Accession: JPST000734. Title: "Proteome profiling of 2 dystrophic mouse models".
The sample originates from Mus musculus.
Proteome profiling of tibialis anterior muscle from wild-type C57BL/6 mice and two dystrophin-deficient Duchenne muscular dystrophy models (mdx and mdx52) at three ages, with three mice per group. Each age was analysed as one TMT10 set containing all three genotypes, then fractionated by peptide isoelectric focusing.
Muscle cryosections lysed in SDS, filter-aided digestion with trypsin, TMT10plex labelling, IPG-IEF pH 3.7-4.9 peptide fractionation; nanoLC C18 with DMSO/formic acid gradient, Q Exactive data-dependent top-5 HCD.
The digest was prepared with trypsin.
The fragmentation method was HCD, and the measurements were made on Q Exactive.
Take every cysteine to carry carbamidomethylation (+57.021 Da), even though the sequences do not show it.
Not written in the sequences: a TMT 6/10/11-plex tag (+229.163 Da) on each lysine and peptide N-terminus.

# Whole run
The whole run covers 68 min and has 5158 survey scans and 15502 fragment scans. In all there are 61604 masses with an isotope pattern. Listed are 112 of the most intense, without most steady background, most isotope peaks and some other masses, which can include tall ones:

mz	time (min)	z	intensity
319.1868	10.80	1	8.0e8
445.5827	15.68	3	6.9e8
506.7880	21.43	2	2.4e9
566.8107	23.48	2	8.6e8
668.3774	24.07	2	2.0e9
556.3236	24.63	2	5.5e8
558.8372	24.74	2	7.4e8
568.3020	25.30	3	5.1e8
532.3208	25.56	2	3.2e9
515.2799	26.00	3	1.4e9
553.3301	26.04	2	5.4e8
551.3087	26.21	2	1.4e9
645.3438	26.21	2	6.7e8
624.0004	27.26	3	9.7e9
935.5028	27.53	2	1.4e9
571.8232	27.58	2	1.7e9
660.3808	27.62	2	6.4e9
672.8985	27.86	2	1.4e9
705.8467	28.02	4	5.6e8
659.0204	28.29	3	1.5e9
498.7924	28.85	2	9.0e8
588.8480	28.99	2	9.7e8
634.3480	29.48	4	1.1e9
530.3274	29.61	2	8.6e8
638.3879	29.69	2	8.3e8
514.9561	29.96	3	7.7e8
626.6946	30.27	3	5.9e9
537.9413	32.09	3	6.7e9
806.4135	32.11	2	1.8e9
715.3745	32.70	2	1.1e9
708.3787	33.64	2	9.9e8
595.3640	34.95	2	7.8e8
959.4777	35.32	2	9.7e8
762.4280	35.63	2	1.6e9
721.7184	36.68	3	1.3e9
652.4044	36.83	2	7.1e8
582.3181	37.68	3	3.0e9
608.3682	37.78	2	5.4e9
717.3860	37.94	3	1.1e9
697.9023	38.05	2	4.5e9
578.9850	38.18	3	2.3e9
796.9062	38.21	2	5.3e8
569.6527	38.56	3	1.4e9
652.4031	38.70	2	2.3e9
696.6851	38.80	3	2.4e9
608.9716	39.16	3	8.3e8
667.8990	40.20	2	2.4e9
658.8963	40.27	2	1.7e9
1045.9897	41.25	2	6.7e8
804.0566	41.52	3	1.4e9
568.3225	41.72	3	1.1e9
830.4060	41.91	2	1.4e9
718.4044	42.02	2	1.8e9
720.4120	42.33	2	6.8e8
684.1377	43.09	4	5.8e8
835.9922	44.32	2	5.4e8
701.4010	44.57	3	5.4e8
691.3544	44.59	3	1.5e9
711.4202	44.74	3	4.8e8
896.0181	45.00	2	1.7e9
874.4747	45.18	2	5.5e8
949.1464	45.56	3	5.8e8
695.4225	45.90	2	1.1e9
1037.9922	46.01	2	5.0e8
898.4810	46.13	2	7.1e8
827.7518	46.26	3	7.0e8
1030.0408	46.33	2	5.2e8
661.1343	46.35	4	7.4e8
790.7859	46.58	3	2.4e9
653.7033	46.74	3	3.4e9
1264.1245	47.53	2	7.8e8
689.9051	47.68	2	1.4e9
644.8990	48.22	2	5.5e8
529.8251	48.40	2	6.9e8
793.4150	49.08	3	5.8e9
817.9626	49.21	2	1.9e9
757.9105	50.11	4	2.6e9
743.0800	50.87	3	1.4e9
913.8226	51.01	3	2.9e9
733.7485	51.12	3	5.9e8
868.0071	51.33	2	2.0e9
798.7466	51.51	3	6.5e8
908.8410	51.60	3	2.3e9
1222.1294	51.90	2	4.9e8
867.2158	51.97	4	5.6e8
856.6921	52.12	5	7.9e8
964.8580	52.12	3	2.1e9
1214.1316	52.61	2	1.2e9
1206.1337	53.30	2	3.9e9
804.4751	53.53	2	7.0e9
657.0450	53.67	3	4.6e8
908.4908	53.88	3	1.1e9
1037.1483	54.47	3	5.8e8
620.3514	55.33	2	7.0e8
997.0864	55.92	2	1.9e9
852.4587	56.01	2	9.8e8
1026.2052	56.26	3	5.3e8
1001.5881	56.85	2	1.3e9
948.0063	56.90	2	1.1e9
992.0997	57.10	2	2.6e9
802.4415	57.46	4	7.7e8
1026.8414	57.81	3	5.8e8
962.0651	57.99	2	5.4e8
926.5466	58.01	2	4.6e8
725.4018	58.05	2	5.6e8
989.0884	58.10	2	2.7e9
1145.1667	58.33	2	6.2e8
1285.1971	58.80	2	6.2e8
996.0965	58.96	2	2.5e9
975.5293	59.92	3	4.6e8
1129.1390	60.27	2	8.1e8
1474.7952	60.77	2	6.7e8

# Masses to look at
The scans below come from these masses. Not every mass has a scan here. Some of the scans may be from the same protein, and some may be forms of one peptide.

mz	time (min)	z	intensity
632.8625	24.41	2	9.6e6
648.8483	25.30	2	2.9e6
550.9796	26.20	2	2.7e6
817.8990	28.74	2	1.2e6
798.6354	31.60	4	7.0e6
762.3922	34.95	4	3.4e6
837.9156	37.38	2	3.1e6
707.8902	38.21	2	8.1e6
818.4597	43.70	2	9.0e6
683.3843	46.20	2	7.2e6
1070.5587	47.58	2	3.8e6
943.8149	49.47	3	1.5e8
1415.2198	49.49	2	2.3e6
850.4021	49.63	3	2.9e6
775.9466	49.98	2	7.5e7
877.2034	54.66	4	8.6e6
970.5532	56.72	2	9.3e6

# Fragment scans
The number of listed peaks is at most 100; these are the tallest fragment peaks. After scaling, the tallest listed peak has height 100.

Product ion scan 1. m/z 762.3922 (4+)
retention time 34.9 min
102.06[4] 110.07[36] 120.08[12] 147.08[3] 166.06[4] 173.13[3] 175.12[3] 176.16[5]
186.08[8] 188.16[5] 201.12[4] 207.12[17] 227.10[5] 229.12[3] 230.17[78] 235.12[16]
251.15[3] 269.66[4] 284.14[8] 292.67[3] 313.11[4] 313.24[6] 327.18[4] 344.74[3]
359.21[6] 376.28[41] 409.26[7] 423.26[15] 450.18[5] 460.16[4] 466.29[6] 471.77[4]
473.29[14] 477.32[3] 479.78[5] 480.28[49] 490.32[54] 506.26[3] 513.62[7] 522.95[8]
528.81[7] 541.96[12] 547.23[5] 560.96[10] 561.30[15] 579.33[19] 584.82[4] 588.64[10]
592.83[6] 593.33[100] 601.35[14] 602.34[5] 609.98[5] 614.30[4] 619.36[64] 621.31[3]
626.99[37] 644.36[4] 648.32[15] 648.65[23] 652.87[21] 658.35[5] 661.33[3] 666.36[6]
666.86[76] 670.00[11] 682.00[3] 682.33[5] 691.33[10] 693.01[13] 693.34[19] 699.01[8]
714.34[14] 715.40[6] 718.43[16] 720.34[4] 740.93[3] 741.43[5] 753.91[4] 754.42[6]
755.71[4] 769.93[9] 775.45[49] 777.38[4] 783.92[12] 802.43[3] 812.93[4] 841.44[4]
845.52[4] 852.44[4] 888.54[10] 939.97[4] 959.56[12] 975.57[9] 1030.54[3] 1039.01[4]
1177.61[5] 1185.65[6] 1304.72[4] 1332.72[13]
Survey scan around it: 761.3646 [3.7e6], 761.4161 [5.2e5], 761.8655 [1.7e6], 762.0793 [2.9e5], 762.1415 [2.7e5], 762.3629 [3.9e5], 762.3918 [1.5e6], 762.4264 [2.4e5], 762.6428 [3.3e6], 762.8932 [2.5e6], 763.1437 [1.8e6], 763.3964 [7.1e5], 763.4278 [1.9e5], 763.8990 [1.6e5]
Annotation: {"imm E": 102.06, "imm H": 110.07, "imm F": 120.08, "int. SL-CO": 173.13, "int. SL": 201.12, "int. PH-CO": 207.12, "int. PE": 227.10, "int. VE": 229.12, "whole tag": 230.17, "int. PH": 235.12, "b1": 359.21, "y1": 376.28, "b3++": 423.26, "b4-NH3++": 471.77, "y2-NH3": 473.29, "b4++": 480.28, "y2": 490.32, "b9+++": 522.95, "b5++": 528.81, "b10+++": 541.96, "b11+++": 560.96, "b11+++ isotope": 561.30, "b6-NH3++": 584.82, "b6++": 593.33, "y3-H2O": 601.35, "y3-NH3": 602.34, "b12+++": 609.98, "y3": 619.36, "b13+++": 648.32, "b13+++ isotope": 648.65, "b7-NH3++": 658.35, "b7++": 666.86, "b14+++": 691.33, "b8++": 715.40, "y4": 718.43, "b15+++": 720.34, "y5": 775.45, "b9++": 783.92, "b3": 845.52, "y6": 888.54, "b4": 959.56, "y7": 975.57, "b6": 1185.65, "a7": 1304.72, "b7": 1332.72}
Assignment: EKENPEFPHGGM[Oxidation]DESLGVENK [0.99]
From: Dystonin (Dst, Q91ZU6)

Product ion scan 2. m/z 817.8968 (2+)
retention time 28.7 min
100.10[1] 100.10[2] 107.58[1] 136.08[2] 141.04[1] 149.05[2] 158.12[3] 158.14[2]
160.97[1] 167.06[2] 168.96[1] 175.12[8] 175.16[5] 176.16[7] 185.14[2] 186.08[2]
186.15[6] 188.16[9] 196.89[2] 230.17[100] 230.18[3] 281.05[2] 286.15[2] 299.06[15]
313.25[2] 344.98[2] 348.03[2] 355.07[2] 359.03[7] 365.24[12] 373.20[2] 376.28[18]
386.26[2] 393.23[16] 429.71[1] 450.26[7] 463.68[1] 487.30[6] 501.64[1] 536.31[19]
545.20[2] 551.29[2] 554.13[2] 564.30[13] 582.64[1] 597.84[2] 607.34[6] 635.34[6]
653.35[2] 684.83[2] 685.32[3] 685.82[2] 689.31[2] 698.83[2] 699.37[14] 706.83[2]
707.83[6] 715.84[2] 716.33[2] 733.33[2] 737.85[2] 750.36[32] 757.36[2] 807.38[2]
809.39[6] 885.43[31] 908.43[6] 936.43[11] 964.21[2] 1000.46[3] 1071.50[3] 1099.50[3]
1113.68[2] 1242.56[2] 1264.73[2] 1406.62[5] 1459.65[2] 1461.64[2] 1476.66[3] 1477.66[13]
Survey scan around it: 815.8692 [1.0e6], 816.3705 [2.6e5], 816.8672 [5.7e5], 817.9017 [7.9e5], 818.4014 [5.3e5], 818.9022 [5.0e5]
Annotation: {"imm Y": 136.08, "whole tag": 230.17, "a1": 365.24, "y1": 376.28, "b1": 393.23, "b2": 450.26, "y2": 536.31, "b3": 564.30, "a4": 607.34, "b4": 635.34, "y3": 699.37, "b5-NH3": 733.33, "b5": 750.36, "b6": 807.38, "y5": 885.43, "a7": 908.43, "b7": 936.43, "y6": 1000.46, "y7": 1071.50, "b8": 1099.50, "y9": 1242.56}
Assignment: YGNADGEYCK [0.99]
From: 72 kDa type IV collagenase (Mmp2, P33434)

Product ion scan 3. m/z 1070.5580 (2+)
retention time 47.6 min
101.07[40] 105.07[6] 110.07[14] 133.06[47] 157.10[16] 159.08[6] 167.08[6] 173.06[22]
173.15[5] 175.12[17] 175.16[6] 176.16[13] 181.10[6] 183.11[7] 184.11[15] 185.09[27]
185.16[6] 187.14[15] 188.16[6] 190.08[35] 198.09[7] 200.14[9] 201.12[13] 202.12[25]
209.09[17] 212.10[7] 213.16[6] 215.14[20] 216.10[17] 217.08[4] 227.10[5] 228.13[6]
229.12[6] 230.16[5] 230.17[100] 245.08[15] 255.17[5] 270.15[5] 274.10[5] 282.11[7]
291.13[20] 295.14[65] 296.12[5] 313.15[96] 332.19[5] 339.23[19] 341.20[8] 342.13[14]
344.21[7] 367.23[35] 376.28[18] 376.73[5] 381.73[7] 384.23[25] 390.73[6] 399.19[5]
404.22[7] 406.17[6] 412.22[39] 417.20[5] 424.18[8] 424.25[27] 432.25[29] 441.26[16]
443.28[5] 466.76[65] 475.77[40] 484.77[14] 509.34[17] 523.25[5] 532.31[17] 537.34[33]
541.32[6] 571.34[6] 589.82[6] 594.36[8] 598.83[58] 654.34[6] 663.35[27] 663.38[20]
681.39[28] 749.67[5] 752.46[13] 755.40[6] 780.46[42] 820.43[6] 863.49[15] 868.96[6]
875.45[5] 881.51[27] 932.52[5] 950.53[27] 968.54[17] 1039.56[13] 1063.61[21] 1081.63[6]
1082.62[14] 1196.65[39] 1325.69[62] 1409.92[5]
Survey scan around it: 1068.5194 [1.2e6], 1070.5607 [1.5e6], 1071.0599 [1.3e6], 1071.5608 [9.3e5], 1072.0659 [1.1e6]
Annotation: {"imm Q": 101.07, "imm H": 110.07, "y1": 133.06, "int. PS-CO": 157.10, "int. TG": 159.08, "int. PS-H2O": 167.08, "y2-NH3": 173.06, "int. VT-H2O": 183.11, "int. PS": 185.09, "int. VI-CO": 185.16, "int. IT-CO": 187.14, "y2": 190.08, "int. SQ-H2O": 198.09, "int. QV-CO": 200.14, "int. VT": 201.12, "int. EP-H2O": 209.09, "int. VI": 213.16, "int. IT": 215.14, "int. SQ": 216.10, "int. DE-CO": 217.08, "int. EP": 227.10, "int. QV": 228.13, "int. ID": 229.12, "whole tag": 230.17, "int. DE": 245.08, "y3-NH3": 274.10, "y3": 291.13, "int. PSQ-H2O": 295.14, "int. PSQ": 313.15, "a1": 339.23, "int. DEP": 342.13, "b1": 367.23, "y4": 404.22, "int. PSQV": 412.22, "int. TSID": 417.20, "b2": 424.25, "a3": 509.34, "b9-H2O++": 532.31, "b3": 537.34, "b10-H2O++": 589.82, "b4": 594.36, "b10++": 598.83, "b11-H2O++": 654.34, "b11++": 663.35, "b5-H2O": 663.38, "b5": 681.39, "a6": 752.46, "b6": 780.46, "b7-H2O": 863.49, "b15++": 868.96, "b7": 881.51, "b8-H2O": 950.53, "b8": 968.54, "b9-H2O": 1063.61, "b9": 1081.63, "b10": 1196.65, "b11": 1325.69}
Assignment: HGIGSVTSIDEPSQVITGN [0.99]
From: Protein phosphatase 1 regulatory subunit 3A (Ppp1r3a, Q99MR9)

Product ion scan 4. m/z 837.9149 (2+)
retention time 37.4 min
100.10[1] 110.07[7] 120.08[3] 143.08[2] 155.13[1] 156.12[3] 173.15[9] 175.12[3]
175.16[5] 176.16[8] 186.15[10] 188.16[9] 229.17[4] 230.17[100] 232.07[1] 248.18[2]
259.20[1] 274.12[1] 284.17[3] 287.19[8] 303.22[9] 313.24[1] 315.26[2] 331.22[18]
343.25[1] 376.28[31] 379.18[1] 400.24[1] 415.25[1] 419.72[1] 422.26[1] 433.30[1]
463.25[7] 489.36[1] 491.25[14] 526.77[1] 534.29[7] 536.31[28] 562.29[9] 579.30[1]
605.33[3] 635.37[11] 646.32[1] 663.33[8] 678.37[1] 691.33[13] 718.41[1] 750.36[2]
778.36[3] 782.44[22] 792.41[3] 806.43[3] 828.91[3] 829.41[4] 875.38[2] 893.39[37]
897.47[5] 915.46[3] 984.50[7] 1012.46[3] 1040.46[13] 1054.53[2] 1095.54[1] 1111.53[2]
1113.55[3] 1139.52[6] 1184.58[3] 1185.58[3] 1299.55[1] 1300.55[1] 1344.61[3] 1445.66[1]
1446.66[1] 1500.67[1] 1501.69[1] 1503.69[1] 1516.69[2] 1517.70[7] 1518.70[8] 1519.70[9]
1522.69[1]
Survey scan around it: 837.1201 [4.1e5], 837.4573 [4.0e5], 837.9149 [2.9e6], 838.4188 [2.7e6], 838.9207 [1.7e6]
Annotation: {"imm F": 120.08, "whole tag": 230.17, "int. CA": 232.07, "a1": 303.22, "b1": 331.22, "y1": 376.28, "a2": 463.25, "b2": 491.25, "a3": 534.29, "y2": 536.31, "b3": 562.29, "y3": 635.37, "a4": 663.33, "b4": 691.33, "a5": 750.36, "b5": 778.36, "y4": 782.44, "prec-H2O++": 828.91, "prec-NH3++": 829.41, "b6-H2O": 875.38, "b6": 893.39, "y5": 897.47, "y6": 984.50, "a7": 1012.46, "b7": 1040.46, "y7-H2O": 1095.54, "a8": 1111.53, "y7": 1113.55, "b8": 1139.52, "y8": 1184.58, "y8 isotope": 1185.58, "b9": 1299.55, "b9 isotope": 1300.55, "y9": 1344.61}
Assignment: TCAESDFVCK [0.99]
From: Very low-density lipoprotein receptor (Vldlr, P98156)

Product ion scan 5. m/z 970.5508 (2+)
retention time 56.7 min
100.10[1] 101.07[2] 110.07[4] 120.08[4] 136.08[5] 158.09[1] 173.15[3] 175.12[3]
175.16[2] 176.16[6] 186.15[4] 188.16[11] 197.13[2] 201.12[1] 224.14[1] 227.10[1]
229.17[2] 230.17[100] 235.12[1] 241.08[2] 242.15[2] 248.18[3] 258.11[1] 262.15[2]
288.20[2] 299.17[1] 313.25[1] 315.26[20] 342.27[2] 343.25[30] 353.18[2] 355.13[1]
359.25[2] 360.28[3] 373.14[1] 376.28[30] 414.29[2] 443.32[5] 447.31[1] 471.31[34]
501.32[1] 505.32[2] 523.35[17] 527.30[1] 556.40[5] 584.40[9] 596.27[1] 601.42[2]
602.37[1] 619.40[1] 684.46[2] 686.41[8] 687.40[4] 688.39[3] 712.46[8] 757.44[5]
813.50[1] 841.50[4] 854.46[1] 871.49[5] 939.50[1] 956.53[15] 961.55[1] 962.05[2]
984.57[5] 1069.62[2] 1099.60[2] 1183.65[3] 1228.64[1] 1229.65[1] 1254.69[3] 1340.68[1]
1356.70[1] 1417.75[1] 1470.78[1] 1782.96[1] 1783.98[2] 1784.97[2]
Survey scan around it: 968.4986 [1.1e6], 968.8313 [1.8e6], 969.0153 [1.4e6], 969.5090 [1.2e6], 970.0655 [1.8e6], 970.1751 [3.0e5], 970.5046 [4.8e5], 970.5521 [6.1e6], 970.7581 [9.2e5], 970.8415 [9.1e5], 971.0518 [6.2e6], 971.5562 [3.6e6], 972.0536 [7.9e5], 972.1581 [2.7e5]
Annotation: {"imm Q": 101.07, "imm F": 120.08, "imm Y": 136.08, "whole tag": 230.17, "int. QL": 242.15, "int. QE": 258.11, "int. INA": 299.17, "a1": 315.26, "b1": 343.25, "int. QED-H2O": 355.13, "y1-NH3": 359.25, "int. QED": 373.14, "y1": 376.28, "a2": 443.32, "b2": 471.31, "y2": 523.35, "a3": 556.40, "b3": 584.40, "a4": 684.46, "y3": 686.41, "b4": 712.46, "y4": 757.44, "a5": 813.50, "b5": 841.50, "y5-NH3": 854.46, "y5": 871.49, "b6-NH3": 939.50, "b6": 956.53, "prec-H2O++": 961.55, "prec-H2O++ isotope": 962.05, "y6": 984.57, "b7": 1069.62, "y7": 1099.60, "b8": 1183.65, "y8": 1228.64, "y8 isotope": 1229.65, "b9": 1254.69, "y9": 1356.70, "b10": 1417.75}
Assignment: IQLQEDINAYFK [0.99]
From: Utrophin (Utrn, E9Q6R7)

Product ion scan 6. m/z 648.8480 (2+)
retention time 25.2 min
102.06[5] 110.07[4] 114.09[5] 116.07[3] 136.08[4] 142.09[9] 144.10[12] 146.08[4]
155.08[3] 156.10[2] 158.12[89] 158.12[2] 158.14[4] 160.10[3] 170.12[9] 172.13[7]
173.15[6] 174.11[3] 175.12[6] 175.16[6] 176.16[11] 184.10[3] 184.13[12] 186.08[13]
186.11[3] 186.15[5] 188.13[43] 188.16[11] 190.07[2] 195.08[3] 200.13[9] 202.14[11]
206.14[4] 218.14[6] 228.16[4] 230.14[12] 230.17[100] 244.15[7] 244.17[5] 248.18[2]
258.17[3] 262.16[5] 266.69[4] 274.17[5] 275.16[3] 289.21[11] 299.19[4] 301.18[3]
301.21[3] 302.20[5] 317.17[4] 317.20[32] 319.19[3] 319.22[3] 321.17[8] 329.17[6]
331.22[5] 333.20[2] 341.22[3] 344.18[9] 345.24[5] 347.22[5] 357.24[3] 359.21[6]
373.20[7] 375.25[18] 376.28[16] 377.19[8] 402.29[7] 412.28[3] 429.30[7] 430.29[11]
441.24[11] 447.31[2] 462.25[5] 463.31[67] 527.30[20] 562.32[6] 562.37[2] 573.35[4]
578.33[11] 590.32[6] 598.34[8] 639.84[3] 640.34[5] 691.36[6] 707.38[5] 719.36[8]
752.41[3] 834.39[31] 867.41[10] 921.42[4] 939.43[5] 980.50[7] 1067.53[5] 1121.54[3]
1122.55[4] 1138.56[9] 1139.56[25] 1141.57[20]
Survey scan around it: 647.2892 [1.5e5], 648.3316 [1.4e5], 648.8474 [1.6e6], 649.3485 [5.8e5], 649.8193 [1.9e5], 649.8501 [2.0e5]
Annotation: {"imm E": 102.06, "whole tag": 230.17, "a1": 289.21, "b1": 317.20, "y1": 376.28, "a2": 402.29, "b2-H2O": 412.28, "b2": 430.29, "y2": 463.31, "a3": 562.32, "y3": 578.33, "b3": 590.32, "prec-H2O++": 639.84, "prec-H2O++ isotope": 640.34, "a4": 691.36, "y4": 707.38, "b4": 719.36, "b5": 834.39, "y5": 867.41, "b6": 921.42, "y6": 980.50}
Assignment: SLCEDSK [0.99]
From: Microtubule-actin cross-linking factor 1, isoforms 1/2/3/4 (Macf1, Q9QXZ0)

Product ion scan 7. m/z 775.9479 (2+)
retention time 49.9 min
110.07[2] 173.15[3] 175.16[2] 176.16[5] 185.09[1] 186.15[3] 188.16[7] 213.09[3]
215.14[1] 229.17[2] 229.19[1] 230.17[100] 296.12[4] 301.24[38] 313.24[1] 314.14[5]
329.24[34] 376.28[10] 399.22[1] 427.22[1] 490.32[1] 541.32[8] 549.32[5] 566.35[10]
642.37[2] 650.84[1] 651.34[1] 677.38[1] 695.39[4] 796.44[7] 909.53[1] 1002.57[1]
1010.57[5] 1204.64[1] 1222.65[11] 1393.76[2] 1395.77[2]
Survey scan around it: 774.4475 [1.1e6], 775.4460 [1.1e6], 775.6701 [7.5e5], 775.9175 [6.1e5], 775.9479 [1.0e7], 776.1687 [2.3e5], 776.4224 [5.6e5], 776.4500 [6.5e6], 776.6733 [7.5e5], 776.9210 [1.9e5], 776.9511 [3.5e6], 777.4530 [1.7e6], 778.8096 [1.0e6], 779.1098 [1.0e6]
Annotation: {"int. PD-CO": 185.09, "int. PD": 213.09, "int. TI": 215.14, "whole tag": 230.17, "int. PDT-H2O": 296.12, "a1": 301.24, "int. PDT": 314.14, "b1": 329.24, "y1": 376.28, "int. PDTI": 427.22, "b3": 541.32, "y2-NH3": 549.32, "y2": 566.35, "b4": 642.37, "y3-H2O": 677.38, "y3": 695.39, "y4": 796.44, "y5": 909.53, "y6": 1010.57, "y8-H2O": 1204.64, "y8": 1222.65}
Assignment: VPDTITEW[Trp->Kynurenin]K [0.90]
From: Murinoglobulin-1 (Mug1, P28665) (or a close relative)

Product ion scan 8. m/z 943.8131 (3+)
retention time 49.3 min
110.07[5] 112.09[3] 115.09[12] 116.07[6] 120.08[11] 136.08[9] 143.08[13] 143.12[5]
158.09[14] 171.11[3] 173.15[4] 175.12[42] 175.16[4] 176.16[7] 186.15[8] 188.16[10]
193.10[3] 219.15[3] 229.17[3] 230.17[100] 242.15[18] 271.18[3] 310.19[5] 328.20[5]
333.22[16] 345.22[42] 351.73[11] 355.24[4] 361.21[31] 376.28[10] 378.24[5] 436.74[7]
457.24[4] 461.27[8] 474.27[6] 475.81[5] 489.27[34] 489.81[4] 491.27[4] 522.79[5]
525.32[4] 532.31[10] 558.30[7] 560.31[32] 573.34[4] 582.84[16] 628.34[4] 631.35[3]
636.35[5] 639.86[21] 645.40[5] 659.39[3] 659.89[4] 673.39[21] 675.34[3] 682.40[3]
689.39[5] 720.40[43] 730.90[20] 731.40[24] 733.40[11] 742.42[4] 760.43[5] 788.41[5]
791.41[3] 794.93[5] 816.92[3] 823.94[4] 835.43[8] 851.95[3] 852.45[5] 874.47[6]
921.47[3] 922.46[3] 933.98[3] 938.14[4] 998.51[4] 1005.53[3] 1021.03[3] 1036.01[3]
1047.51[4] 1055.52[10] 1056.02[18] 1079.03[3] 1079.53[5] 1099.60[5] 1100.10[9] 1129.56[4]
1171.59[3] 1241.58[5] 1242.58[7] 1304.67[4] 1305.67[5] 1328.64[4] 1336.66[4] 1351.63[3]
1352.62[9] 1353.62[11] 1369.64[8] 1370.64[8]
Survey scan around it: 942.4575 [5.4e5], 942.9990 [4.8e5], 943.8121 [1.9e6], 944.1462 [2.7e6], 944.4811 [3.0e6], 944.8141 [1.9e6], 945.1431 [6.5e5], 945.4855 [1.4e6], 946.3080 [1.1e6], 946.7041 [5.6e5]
Annotation: {"imm R-NH3": 112.09, "imm F": 120.08, "imm Y": 136.08, "int. GL-CO": 143.12, "y1-NH3": 158.09, "int. GL": 171.11, "y1": 175.12, "whole tag": 230.17, "y2-NH3": 271.18, "y3-NH3": 328.20, "a1": 333.22, "y3": 345.22, "b1": 361.21, "y4-NH3": 457.24, "a2": 461.27, "y4": 474.27, "b2": 489.27, "a3": 532.31, "b3": 560.31, "y5": 573.34, "a4": 645.40, "b4": 673.39, "y6": 720.40, "b9++": 730.90, "b9++ isotope": 731.40, "b5": 760.43, "b10++": 794.93, "y7": 835.43, "b12++": 851.95, "b6": 874.47, "y14++": 921.47, "prec-NH3+++": 938.14, "b15++": 1055.52, "b15++ isotope": 1056.02, "y17++": 1079.03, "y17++ isotope": 1079.53, "y11": 1241.58, "y11 isotope": 1242.58, "y12-H2O": 1351.63, "y12-NH3": 1352.62, "y12-NH3 isotope": 1353.62, "y12": 1369.64, "y12 isotope": 1370.64}
Assignment: MQAISNNKDQGGYEDFVEGLR [0.99]
From: Myosin light chain 1/3, skeletal muscle isoform (Myl1, P05977)

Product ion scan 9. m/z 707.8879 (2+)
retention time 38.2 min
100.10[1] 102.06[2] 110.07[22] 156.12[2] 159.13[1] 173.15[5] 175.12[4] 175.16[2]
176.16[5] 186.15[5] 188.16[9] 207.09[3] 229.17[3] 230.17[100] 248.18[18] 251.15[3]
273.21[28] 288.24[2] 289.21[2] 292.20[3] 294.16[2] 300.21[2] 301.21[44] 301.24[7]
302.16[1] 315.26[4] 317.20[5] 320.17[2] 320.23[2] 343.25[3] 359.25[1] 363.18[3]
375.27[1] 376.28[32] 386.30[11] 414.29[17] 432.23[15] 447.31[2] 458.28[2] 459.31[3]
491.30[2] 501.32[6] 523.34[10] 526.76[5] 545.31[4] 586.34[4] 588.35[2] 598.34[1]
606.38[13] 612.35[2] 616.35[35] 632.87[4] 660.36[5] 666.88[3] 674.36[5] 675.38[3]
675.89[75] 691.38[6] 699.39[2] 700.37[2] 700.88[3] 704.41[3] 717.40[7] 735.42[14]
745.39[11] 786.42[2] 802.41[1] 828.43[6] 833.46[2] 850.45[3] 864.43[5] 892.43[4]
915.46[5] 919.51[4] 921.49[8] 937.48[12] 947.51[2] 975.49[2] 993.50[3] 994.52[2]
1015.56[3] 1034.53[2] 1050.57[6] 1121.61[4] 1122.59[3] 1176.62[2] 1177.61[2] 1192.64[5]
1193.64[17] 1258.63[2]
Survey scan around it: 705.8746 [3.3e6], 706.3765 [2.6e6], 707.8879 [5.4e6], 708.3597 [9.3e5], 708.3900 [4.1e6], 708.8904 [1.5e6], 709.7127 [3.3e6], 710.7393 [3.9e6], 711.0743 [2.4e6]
Annotation: {"imm E": 102.06, "whole tag": 230.17, "a1": 273.21, "b1": 301.21, "y1-NH3": 359.25, "y1": 376.28, "a2": 386.30, "b2": 414.29, "b3": 501.32, "y2": 523.34, "a4": 588.35, "b4-H2O": 598.34, "y3-CH4SO": 606.38, "b4": 616.35, "prec-CH4SO++": 675.89, "a5": 717.40, "y4-CH4SO": 735.42, "b5": 745.39, "b6-CH4SO": 828.43, "y5-CH4SO": 850.45, "a6": 864.43, "b6": 892.43, "y6-CH4SO": 937.48, "y7-CH4SO": 1050.57}
Assignment: AISDEM[Oxidation]FK [0.99]
From: Dystonin (Dst, Q91ZU6)

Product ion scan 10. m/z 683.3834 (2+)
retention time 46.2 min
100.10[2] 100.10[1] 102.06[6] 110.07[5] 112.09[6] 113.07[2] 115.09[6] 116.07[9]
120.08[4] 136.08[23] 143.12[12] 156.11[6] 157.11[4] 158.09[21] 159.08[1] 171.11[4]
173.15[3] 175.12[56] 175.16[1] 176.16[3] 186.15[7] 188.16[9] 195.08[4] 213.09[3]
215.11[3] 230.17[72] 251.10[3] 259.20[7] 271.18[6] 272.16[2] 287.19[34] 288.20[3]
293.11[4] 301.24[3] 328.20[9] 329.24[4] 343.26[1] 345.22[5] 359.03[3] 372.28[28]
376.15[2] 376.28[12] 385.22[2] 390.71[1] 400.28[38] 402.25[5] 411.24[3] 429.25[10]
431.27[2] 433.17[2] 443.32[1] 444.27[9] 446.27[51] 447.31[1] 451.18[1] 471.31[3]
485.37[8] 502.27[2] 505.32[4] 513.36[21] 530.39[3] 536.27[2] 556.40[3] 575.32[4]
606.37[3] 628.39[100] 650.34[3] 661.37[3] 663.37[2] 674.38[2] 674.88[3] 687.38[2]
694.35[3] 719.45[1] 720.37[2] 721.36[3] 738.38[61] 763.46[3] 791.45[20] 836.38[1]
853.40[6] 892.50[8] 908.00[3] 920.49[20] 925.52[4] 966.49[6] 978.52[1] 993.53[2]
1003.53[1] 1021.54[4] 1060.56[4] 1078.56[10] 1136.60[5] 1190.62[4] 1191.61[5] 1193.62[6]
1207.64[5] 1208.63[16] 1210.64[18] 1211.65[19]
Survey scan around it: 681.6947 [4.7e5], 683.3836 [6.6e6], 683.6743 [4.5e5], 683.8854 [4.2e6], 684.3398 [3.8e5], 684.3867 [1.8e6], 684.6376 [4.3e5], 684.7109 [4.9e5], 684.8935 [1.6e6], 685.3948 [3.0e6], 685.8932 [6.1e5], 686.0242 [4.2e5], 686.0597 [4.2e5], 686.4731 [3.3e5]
Annotation: {"imm E": 102.06, "imm R-NH3": 112.09, "imm Y": 136.08, "int. GI-CO": 143.12, "y1-H2O": 157.11, "y1-NH3": 158.09, "int. TG": 159.08, "int. GI": 171.11, "y1": 175.12, "whole tag": 230.17, "a1": 259.20, "y2-NH3": 271.18, "int. TGI": 272.16, "b1": 287.19, "y2": 288.20, "int. YE": 293.11, "y3-NH3": 328.20, "y3": 345.22, "a2": 372.28, "b2": 400.28, "y4-NH3": 429.25, "y4": 446.27, "int. YETG": 451.18, "a3": 485.37, "b3": 513.36, "y5": 575.32, "b4": 628.39, "prec-H2O++": 674.38, "prec-H2O++ isotope": 674.88, "y6-H2O": 720.37, "y6-NH3": 721.36, "y6": 738.38, "a5": 763.46, "b5": 791.45, "y7-NH3": 836.38, "y7": 853.40, "a6": 892.50, "b6": 920.49, "y8": 966.49, "b7-H2O": 1003.53, "b7": 1021.54, "b8-H2O": 1060.56, "b8": 1078.56}
Assignment: GLIDYETGIR [0.99]
From: Dystonin (Dst, Q91ZU6)

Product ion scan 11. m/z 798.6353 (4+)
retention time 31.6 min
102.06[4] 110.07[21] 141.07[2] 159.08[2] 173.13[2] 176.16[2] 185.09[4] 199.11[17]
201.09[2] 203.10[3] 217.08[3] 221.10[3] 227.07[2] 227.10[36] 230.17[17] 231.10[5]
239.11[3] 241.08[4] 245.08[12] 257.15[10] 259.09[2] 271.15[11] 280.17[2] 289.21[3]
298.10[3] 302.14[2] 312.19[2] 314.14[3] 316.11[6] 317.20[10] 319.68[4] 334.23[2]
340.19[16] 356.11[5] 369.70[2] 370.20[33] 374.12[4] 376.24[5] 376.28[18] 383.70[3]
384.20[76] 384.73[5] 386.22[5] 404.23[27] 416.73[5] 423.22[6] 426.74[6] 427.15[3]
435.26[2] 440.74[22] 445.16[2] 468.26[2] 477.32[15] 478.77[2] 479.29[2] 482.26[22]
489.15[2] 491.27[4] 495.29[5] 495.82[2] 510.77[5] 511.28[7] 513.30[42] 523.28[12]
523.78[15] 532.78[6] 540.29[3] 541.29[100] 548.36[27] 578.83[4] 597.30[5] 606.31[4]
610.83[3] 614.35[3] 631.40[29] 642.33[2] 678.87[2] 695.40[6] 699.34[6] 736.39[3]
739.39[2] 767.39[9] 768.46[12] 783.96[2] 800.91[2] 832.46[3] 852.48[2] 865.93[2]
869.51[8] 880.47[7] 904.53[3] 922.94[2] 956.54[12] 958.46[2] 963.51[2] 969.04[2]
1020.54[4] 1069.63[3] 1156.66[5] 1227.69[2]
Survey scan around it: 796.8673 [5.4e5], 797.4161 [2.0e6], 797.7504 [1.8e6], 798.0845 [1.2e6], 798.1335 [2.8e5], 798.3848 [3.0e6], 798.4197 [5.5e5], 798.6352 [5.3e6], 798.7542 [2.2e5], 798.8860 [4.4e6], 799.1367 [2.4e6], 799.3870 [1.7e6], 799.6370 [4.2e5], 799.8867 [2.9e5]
Annotation: {"imm E": 102.06, "imm H": 110.07, "int. AS-H2O": 141.07, "int. AS": 159.08, "int. TT-H2O": 185.09, "int. PE-CO": 199.11, "int. EA": 201.09, "int. TT": 203.10, "int. DE-CO": 217.08, "int. TH-H2O": 221.10, "int. DE-H2O": 227.07, "int. PE": 227.10, "whole tag": 230.17, "int. TE": 231.10, "int. TH": 239.11, "int. EE-H2O": 241.08, "int. DE": 245.08, "int. EE": 259.09, "b3++": 271.15, "a1": 289.21, "int. EAD-H2O": 298.10, "int. TEA": 302.14, "int. EAD": 316.11, "b1": 317.20, "b4++": 319.68, "int. PEL": 340.19, "int. DEE-H2O": 356.11, "int. DEE": 374.12, "a2": 376.24, "y1": 376.28, "b5++": 384.20, "y5-CH4SO++": 384.73, "b2-H2O": 386.22, "b2": 404.23, "y5++": 416.73, "b6++": 440.74, "int. EADE": 445.16, "y2": 477.32, "y7-CH4SO++": 478.77, "b7-H2O++": 482.26, "int. DEED": 489.15, "b7++": 491.27, "y7++": 510.77, "a3": 513.30, "b3-H2O": 523.28, "b8-H2O++": 532.78, "b3": 541.29, "y3": 548.36, "y9-CH4SO++": 578.83, "b9-H2O++": 597.30, "b9++": 606.31, "y9++": 610.83, "y4-CH4SO": 631.40, "y4": 695.40, "b11++": 699.34, "a5": 739.39, "b5": 767.39, "y5-CH4SO": 768.46, "y5": 832.46, "a6": 852.48, "y6-CH4SO": 869.51, "b6": 880.47, "y7-CH4SO": 956.54, "b7-H2O": 963.51, "y7": 1020.54, "y8-CH4SO": 1069.63, "y9-CH4SO": 1156.66, "y10-CH4SO": 1227.69}
Assignment: SSHPELTTEADEEDEASLSTHM[Oxidation]ATK picked at isotope +1 [0.99]
From: Dystonin (Dst, Q91ZU6)

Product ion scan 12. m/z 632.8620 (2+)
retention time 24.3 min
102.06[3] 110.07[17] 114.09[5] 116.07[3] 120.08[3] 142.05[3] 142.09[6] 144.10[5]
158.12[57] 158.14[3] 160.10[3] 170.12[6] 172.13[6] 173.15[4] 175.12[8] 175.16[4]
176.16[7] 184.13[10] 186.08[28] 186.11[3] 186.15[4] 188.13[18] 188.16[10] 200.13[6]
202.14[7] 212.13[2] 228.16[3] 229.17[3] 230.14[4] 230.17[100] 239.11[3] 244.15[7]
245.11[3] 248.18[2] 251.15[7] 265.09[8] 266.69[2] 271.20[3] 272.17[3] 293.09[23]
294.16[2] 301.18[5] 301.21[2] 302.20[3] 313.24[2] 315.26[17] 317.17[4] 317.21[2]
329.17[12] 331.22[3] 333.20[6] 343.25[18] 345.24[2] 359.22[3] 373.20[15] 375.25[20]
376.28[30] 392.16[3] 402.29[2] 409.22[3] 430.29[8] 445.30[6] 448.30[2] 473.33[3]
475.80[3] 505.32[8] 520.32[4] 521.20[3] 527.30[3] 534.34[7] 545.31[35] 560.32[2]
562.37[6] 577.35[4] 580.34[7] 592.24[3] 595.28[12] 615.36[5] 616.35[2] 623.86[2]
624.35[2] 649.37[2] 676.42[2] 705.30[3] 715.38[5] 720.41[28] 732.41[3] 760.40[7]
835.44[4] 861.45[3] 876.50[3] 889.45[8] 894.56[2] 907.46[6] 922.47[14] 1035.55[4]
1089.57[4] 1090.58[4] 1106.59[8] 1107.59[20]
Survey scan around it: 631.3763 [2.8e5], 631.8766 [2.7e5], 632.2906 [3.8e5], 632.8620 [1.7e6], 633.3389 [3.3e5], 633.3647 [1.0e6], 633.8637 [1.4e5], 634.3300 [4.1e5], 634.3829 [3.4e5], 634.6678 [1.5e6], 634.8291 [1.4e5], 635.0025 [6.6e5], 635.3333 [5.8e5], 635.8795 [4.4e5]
Annotation: {"imm E": 102.06, "whole tag": 230.17, "a1": 315.26, "b1": 343.25, "y1": 376.28, "a2": 402.29, "y5-H2O++": 409.22, "b2": 430.29, "y2": 505.32, "b3-H2O": 527.30, "b3": 545.31, "y3-H2O": 615.36, "y3-NH3": 616.35, "prec-H2O++": 623.86, "prec-NH3++": 624.35, "y4": 720.41, "a5": 732.41, "b5": 760.40, "y5": 835.44, "a6": 861.45, "b6": 889.45, "y6": 922.47}
Assignment: LSDSQEK [0.90]
From: Utrophin (Utrn, E9Q6R7)

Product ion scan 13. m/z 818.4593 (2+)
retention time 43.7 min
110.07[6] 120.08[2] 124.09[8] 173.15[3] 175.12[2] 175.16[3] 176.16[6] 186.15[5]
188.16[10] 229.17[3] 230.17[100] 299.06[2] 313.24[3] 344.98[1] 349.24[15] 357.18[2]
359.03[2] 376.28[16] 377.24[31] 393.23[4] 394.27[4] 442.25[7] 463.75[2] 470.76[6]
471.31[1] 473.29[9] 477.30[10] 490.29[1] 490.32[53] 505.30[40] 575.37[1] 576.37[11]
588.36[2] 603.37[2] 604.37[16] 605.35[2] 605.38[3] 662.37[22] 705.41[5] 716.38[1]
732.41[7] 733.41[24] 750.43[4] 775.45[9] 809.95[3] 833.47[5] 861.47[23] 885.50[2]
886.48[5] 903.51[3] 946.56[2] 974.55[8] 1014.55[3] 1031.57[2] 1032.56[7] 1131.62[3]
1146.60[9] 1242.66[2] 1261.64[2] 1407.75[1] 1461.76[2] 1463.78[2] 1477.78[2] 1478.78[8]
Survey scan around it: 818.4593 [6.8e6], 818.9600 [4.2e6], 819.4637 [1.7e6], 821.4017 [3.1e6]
Annotation: {"imm F": 120.08, "whole tag": 230.17, "a1": 349.24, "int. QVE": 357.18, "y1": 376.28, "b1": 377.24, "y2-NH3": 473.29, "a2": 477.30, "y2": 490.32, "b2": 505.30, "a3": 576.37, "b3": 604.37, "y3": 605.35, "y4": 662.37, "a4": 705.41, "b4-NH3": 716.38, "b4": 733.41, "y5": 775.45, "prec-NH3++": 809.95, "a5": 833.47, "b5": 861.47, "y6-H2O": 885.50, "y6-NH3": 886.48, "y6": 903.51, "a6": 946.56, "b6": 974.55, "b7-NH3": 1014.55, "b7": 1031.57, "y7": 1032.56, "y8": 1131.62, "b8": 1146.60, "y9-NH3": 1242.66}
Assignment: FQVEQIGDNK [0.99]
From: Dystonin (Dst, Q91ZU6)

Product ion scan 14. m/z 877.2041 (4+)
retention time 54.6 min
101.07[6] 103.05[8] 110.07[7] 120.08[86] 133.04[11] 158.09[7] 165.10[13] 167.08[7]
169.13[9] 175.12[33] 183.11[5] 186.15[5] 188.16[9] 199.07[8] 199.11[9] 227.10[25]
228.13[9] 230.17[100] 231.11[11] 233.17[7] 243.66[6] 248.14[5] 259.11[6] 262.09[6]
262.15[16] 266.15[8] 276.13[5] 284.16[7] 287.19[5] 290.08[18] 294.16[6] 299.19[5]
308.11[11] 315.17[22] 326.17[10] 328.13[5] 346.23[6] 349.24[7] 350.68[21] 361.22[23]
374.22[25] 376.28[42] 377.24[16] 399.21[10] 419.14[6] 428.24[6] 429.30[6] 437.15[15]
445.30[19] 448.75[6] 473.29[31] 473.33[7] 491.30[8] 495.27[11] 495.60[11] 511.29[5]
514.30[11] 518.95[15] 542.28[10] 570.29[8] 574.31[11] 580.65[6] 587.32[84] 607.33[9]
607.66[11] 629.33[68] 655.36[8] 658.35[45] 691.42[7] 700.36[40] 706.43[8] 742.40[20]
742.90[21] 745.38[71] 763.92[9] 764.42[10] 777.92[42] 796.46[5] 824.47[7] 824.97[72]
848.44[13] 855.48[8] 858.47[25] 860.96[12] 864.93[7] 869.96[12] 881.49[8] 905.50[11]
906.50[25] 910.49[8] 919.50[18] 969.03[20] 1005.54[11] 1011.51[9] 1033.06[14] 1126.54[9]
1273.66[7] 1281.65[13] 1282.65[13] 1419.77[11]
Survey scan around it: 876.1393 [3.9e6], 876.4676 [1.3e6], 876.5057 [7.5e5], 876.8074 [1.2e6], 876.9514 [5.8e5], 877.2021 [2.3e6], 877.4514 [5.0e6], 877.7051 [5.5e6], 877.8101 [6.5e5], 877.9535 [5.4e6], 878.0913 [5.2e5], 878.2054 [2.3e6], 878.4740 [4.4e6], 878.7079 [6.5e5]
Annotation: {"imm Q": 101.07, "imm H": 110.07, "imm F": 120.08, "imm C(cam)": 133.04, "y1-NH3": 158.09, "y1": 175.12, "int. PE-CO": 199.11, "int. PE": 227.10, "int. VQ": 228.13, "whole tag": 230.17, "int. QF-CO": 248.14, "int. CE-CO": 262.09, "y2": 262.15, "int. PSV-H2O": 266.15, "int. QF": 276.13, "int. PSV": 284.16, "int. CE": 290.08, "y5++": 294.16, "int. FC": 308.11, "b3++": 315.17, "int. PEV": 326.17, "a1": 349.24, "b4++": 350.68, "y3": 361.22, "b1": 377.24, "b5++": 399.21, "int. FCE-H2O": 419.14, "int. KA": 429.30, "int. FCE": 437.15, "b6++": 448.75, "b9+++": 495.27, "b9+++ isotope": 495.60, "int. PSVVQ": 511.29, "b2": 514.30, "b10+++": 518.95, "y5-NH3": 570.29, "y5": 587.32, "b3": 629.33, "y6": 658.35, "b4": 700.36, "b9++": 742.40, "b9++ isotope": 742.90, "y7": 745.38, "b10++": 777.92, "int. PVDDKA": 855.48, "y8": 858.47, "b12-H2O++": 860.96, "b12++": 869.96, "b13-H2O++": 910.49, "b13++": 919.50, "b14++": 969.03, "y9": 1005.54, "b7": 1011.51, "b15++": 1033.06, "b8": 1126.54}
Assignment: FHDAPVDDKAPSVVQFCEFLSAPEVSR [0.98]
From: Ankyrin repeat and SOCS box protein 2 (Asb2, Q8K0L0)
Probably mixed in: GSVPYDAELSFALR/2 at m/z 877.47, with b2 374.22, b3 473.29, y6 706.43, b6 848.44, y8 906.50, y11 1281.65

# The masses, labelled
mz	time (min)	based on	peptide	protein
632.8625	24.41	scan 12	LSDSQEK	Utrn
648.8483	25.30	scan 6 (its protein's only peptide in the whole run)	SLCEDSK	Macf1 (rests on one peptide)
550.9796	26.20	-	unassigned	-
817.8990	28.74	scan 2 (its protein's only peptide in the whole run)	YGNADGEYCK	Mmp2 (rests on one peptide)
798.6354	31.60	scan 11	SSHPELTTEADEEDEASLSTHM[Oxidation]ATK picked at isotope +1	Dst
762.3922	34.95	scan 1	EKENPEFPHGGM[Oxidation]DESLGVENK	Dst
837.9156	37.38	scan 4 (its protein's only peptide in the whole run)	TCAESDFVCK	Vldlr (rests on one peptide)
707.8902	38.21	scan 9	AISDEM[Oxidation]FK	Dst
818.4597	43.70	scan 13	FQVEQIGDNK	Dst
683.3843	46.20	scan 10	GLIDYETGIR	Dst
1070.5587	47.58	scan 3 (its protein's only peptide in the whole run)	HGIGSVTSIDEPSQVITGN	Ppp1r3a (rests on one peptide)
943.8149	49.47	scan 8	MQAISNNKDQGGYEDFVEGLR	Myl1
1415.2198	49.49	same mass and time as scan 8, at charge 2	MQAISNNKDQGGYEDFVEGLR	Myl1
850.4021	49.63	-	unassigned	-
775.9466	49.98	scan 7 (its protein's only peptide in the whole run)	VPDTITEW[Trp->Kynurenin]K	Mug1 (or a close relative) (rests on one peptide)
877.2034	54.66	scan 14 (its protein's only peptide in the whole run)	FHDAPVDDKAPSVVQFCEFLSAPEVSR	Asb2 (rests on one peptide)
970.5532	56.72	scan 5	IQLQEDINAYFK	Utrn

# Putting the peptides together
- Scans 1, 9, 10, 11 and 13: 5 peptides of Dystonin (Dst, Q91ZU6). These scans cover residues 1240-1247, 1574-1583, 2431-2451, 2657-2681 and 7117-7126 of its 7393 residues.
- Scans 5 and 12: 2 peptides of Utrophin (Utrn, E9Q6R7). These scans cover residues 794-805 and 1120-1126 of its 3430 residues.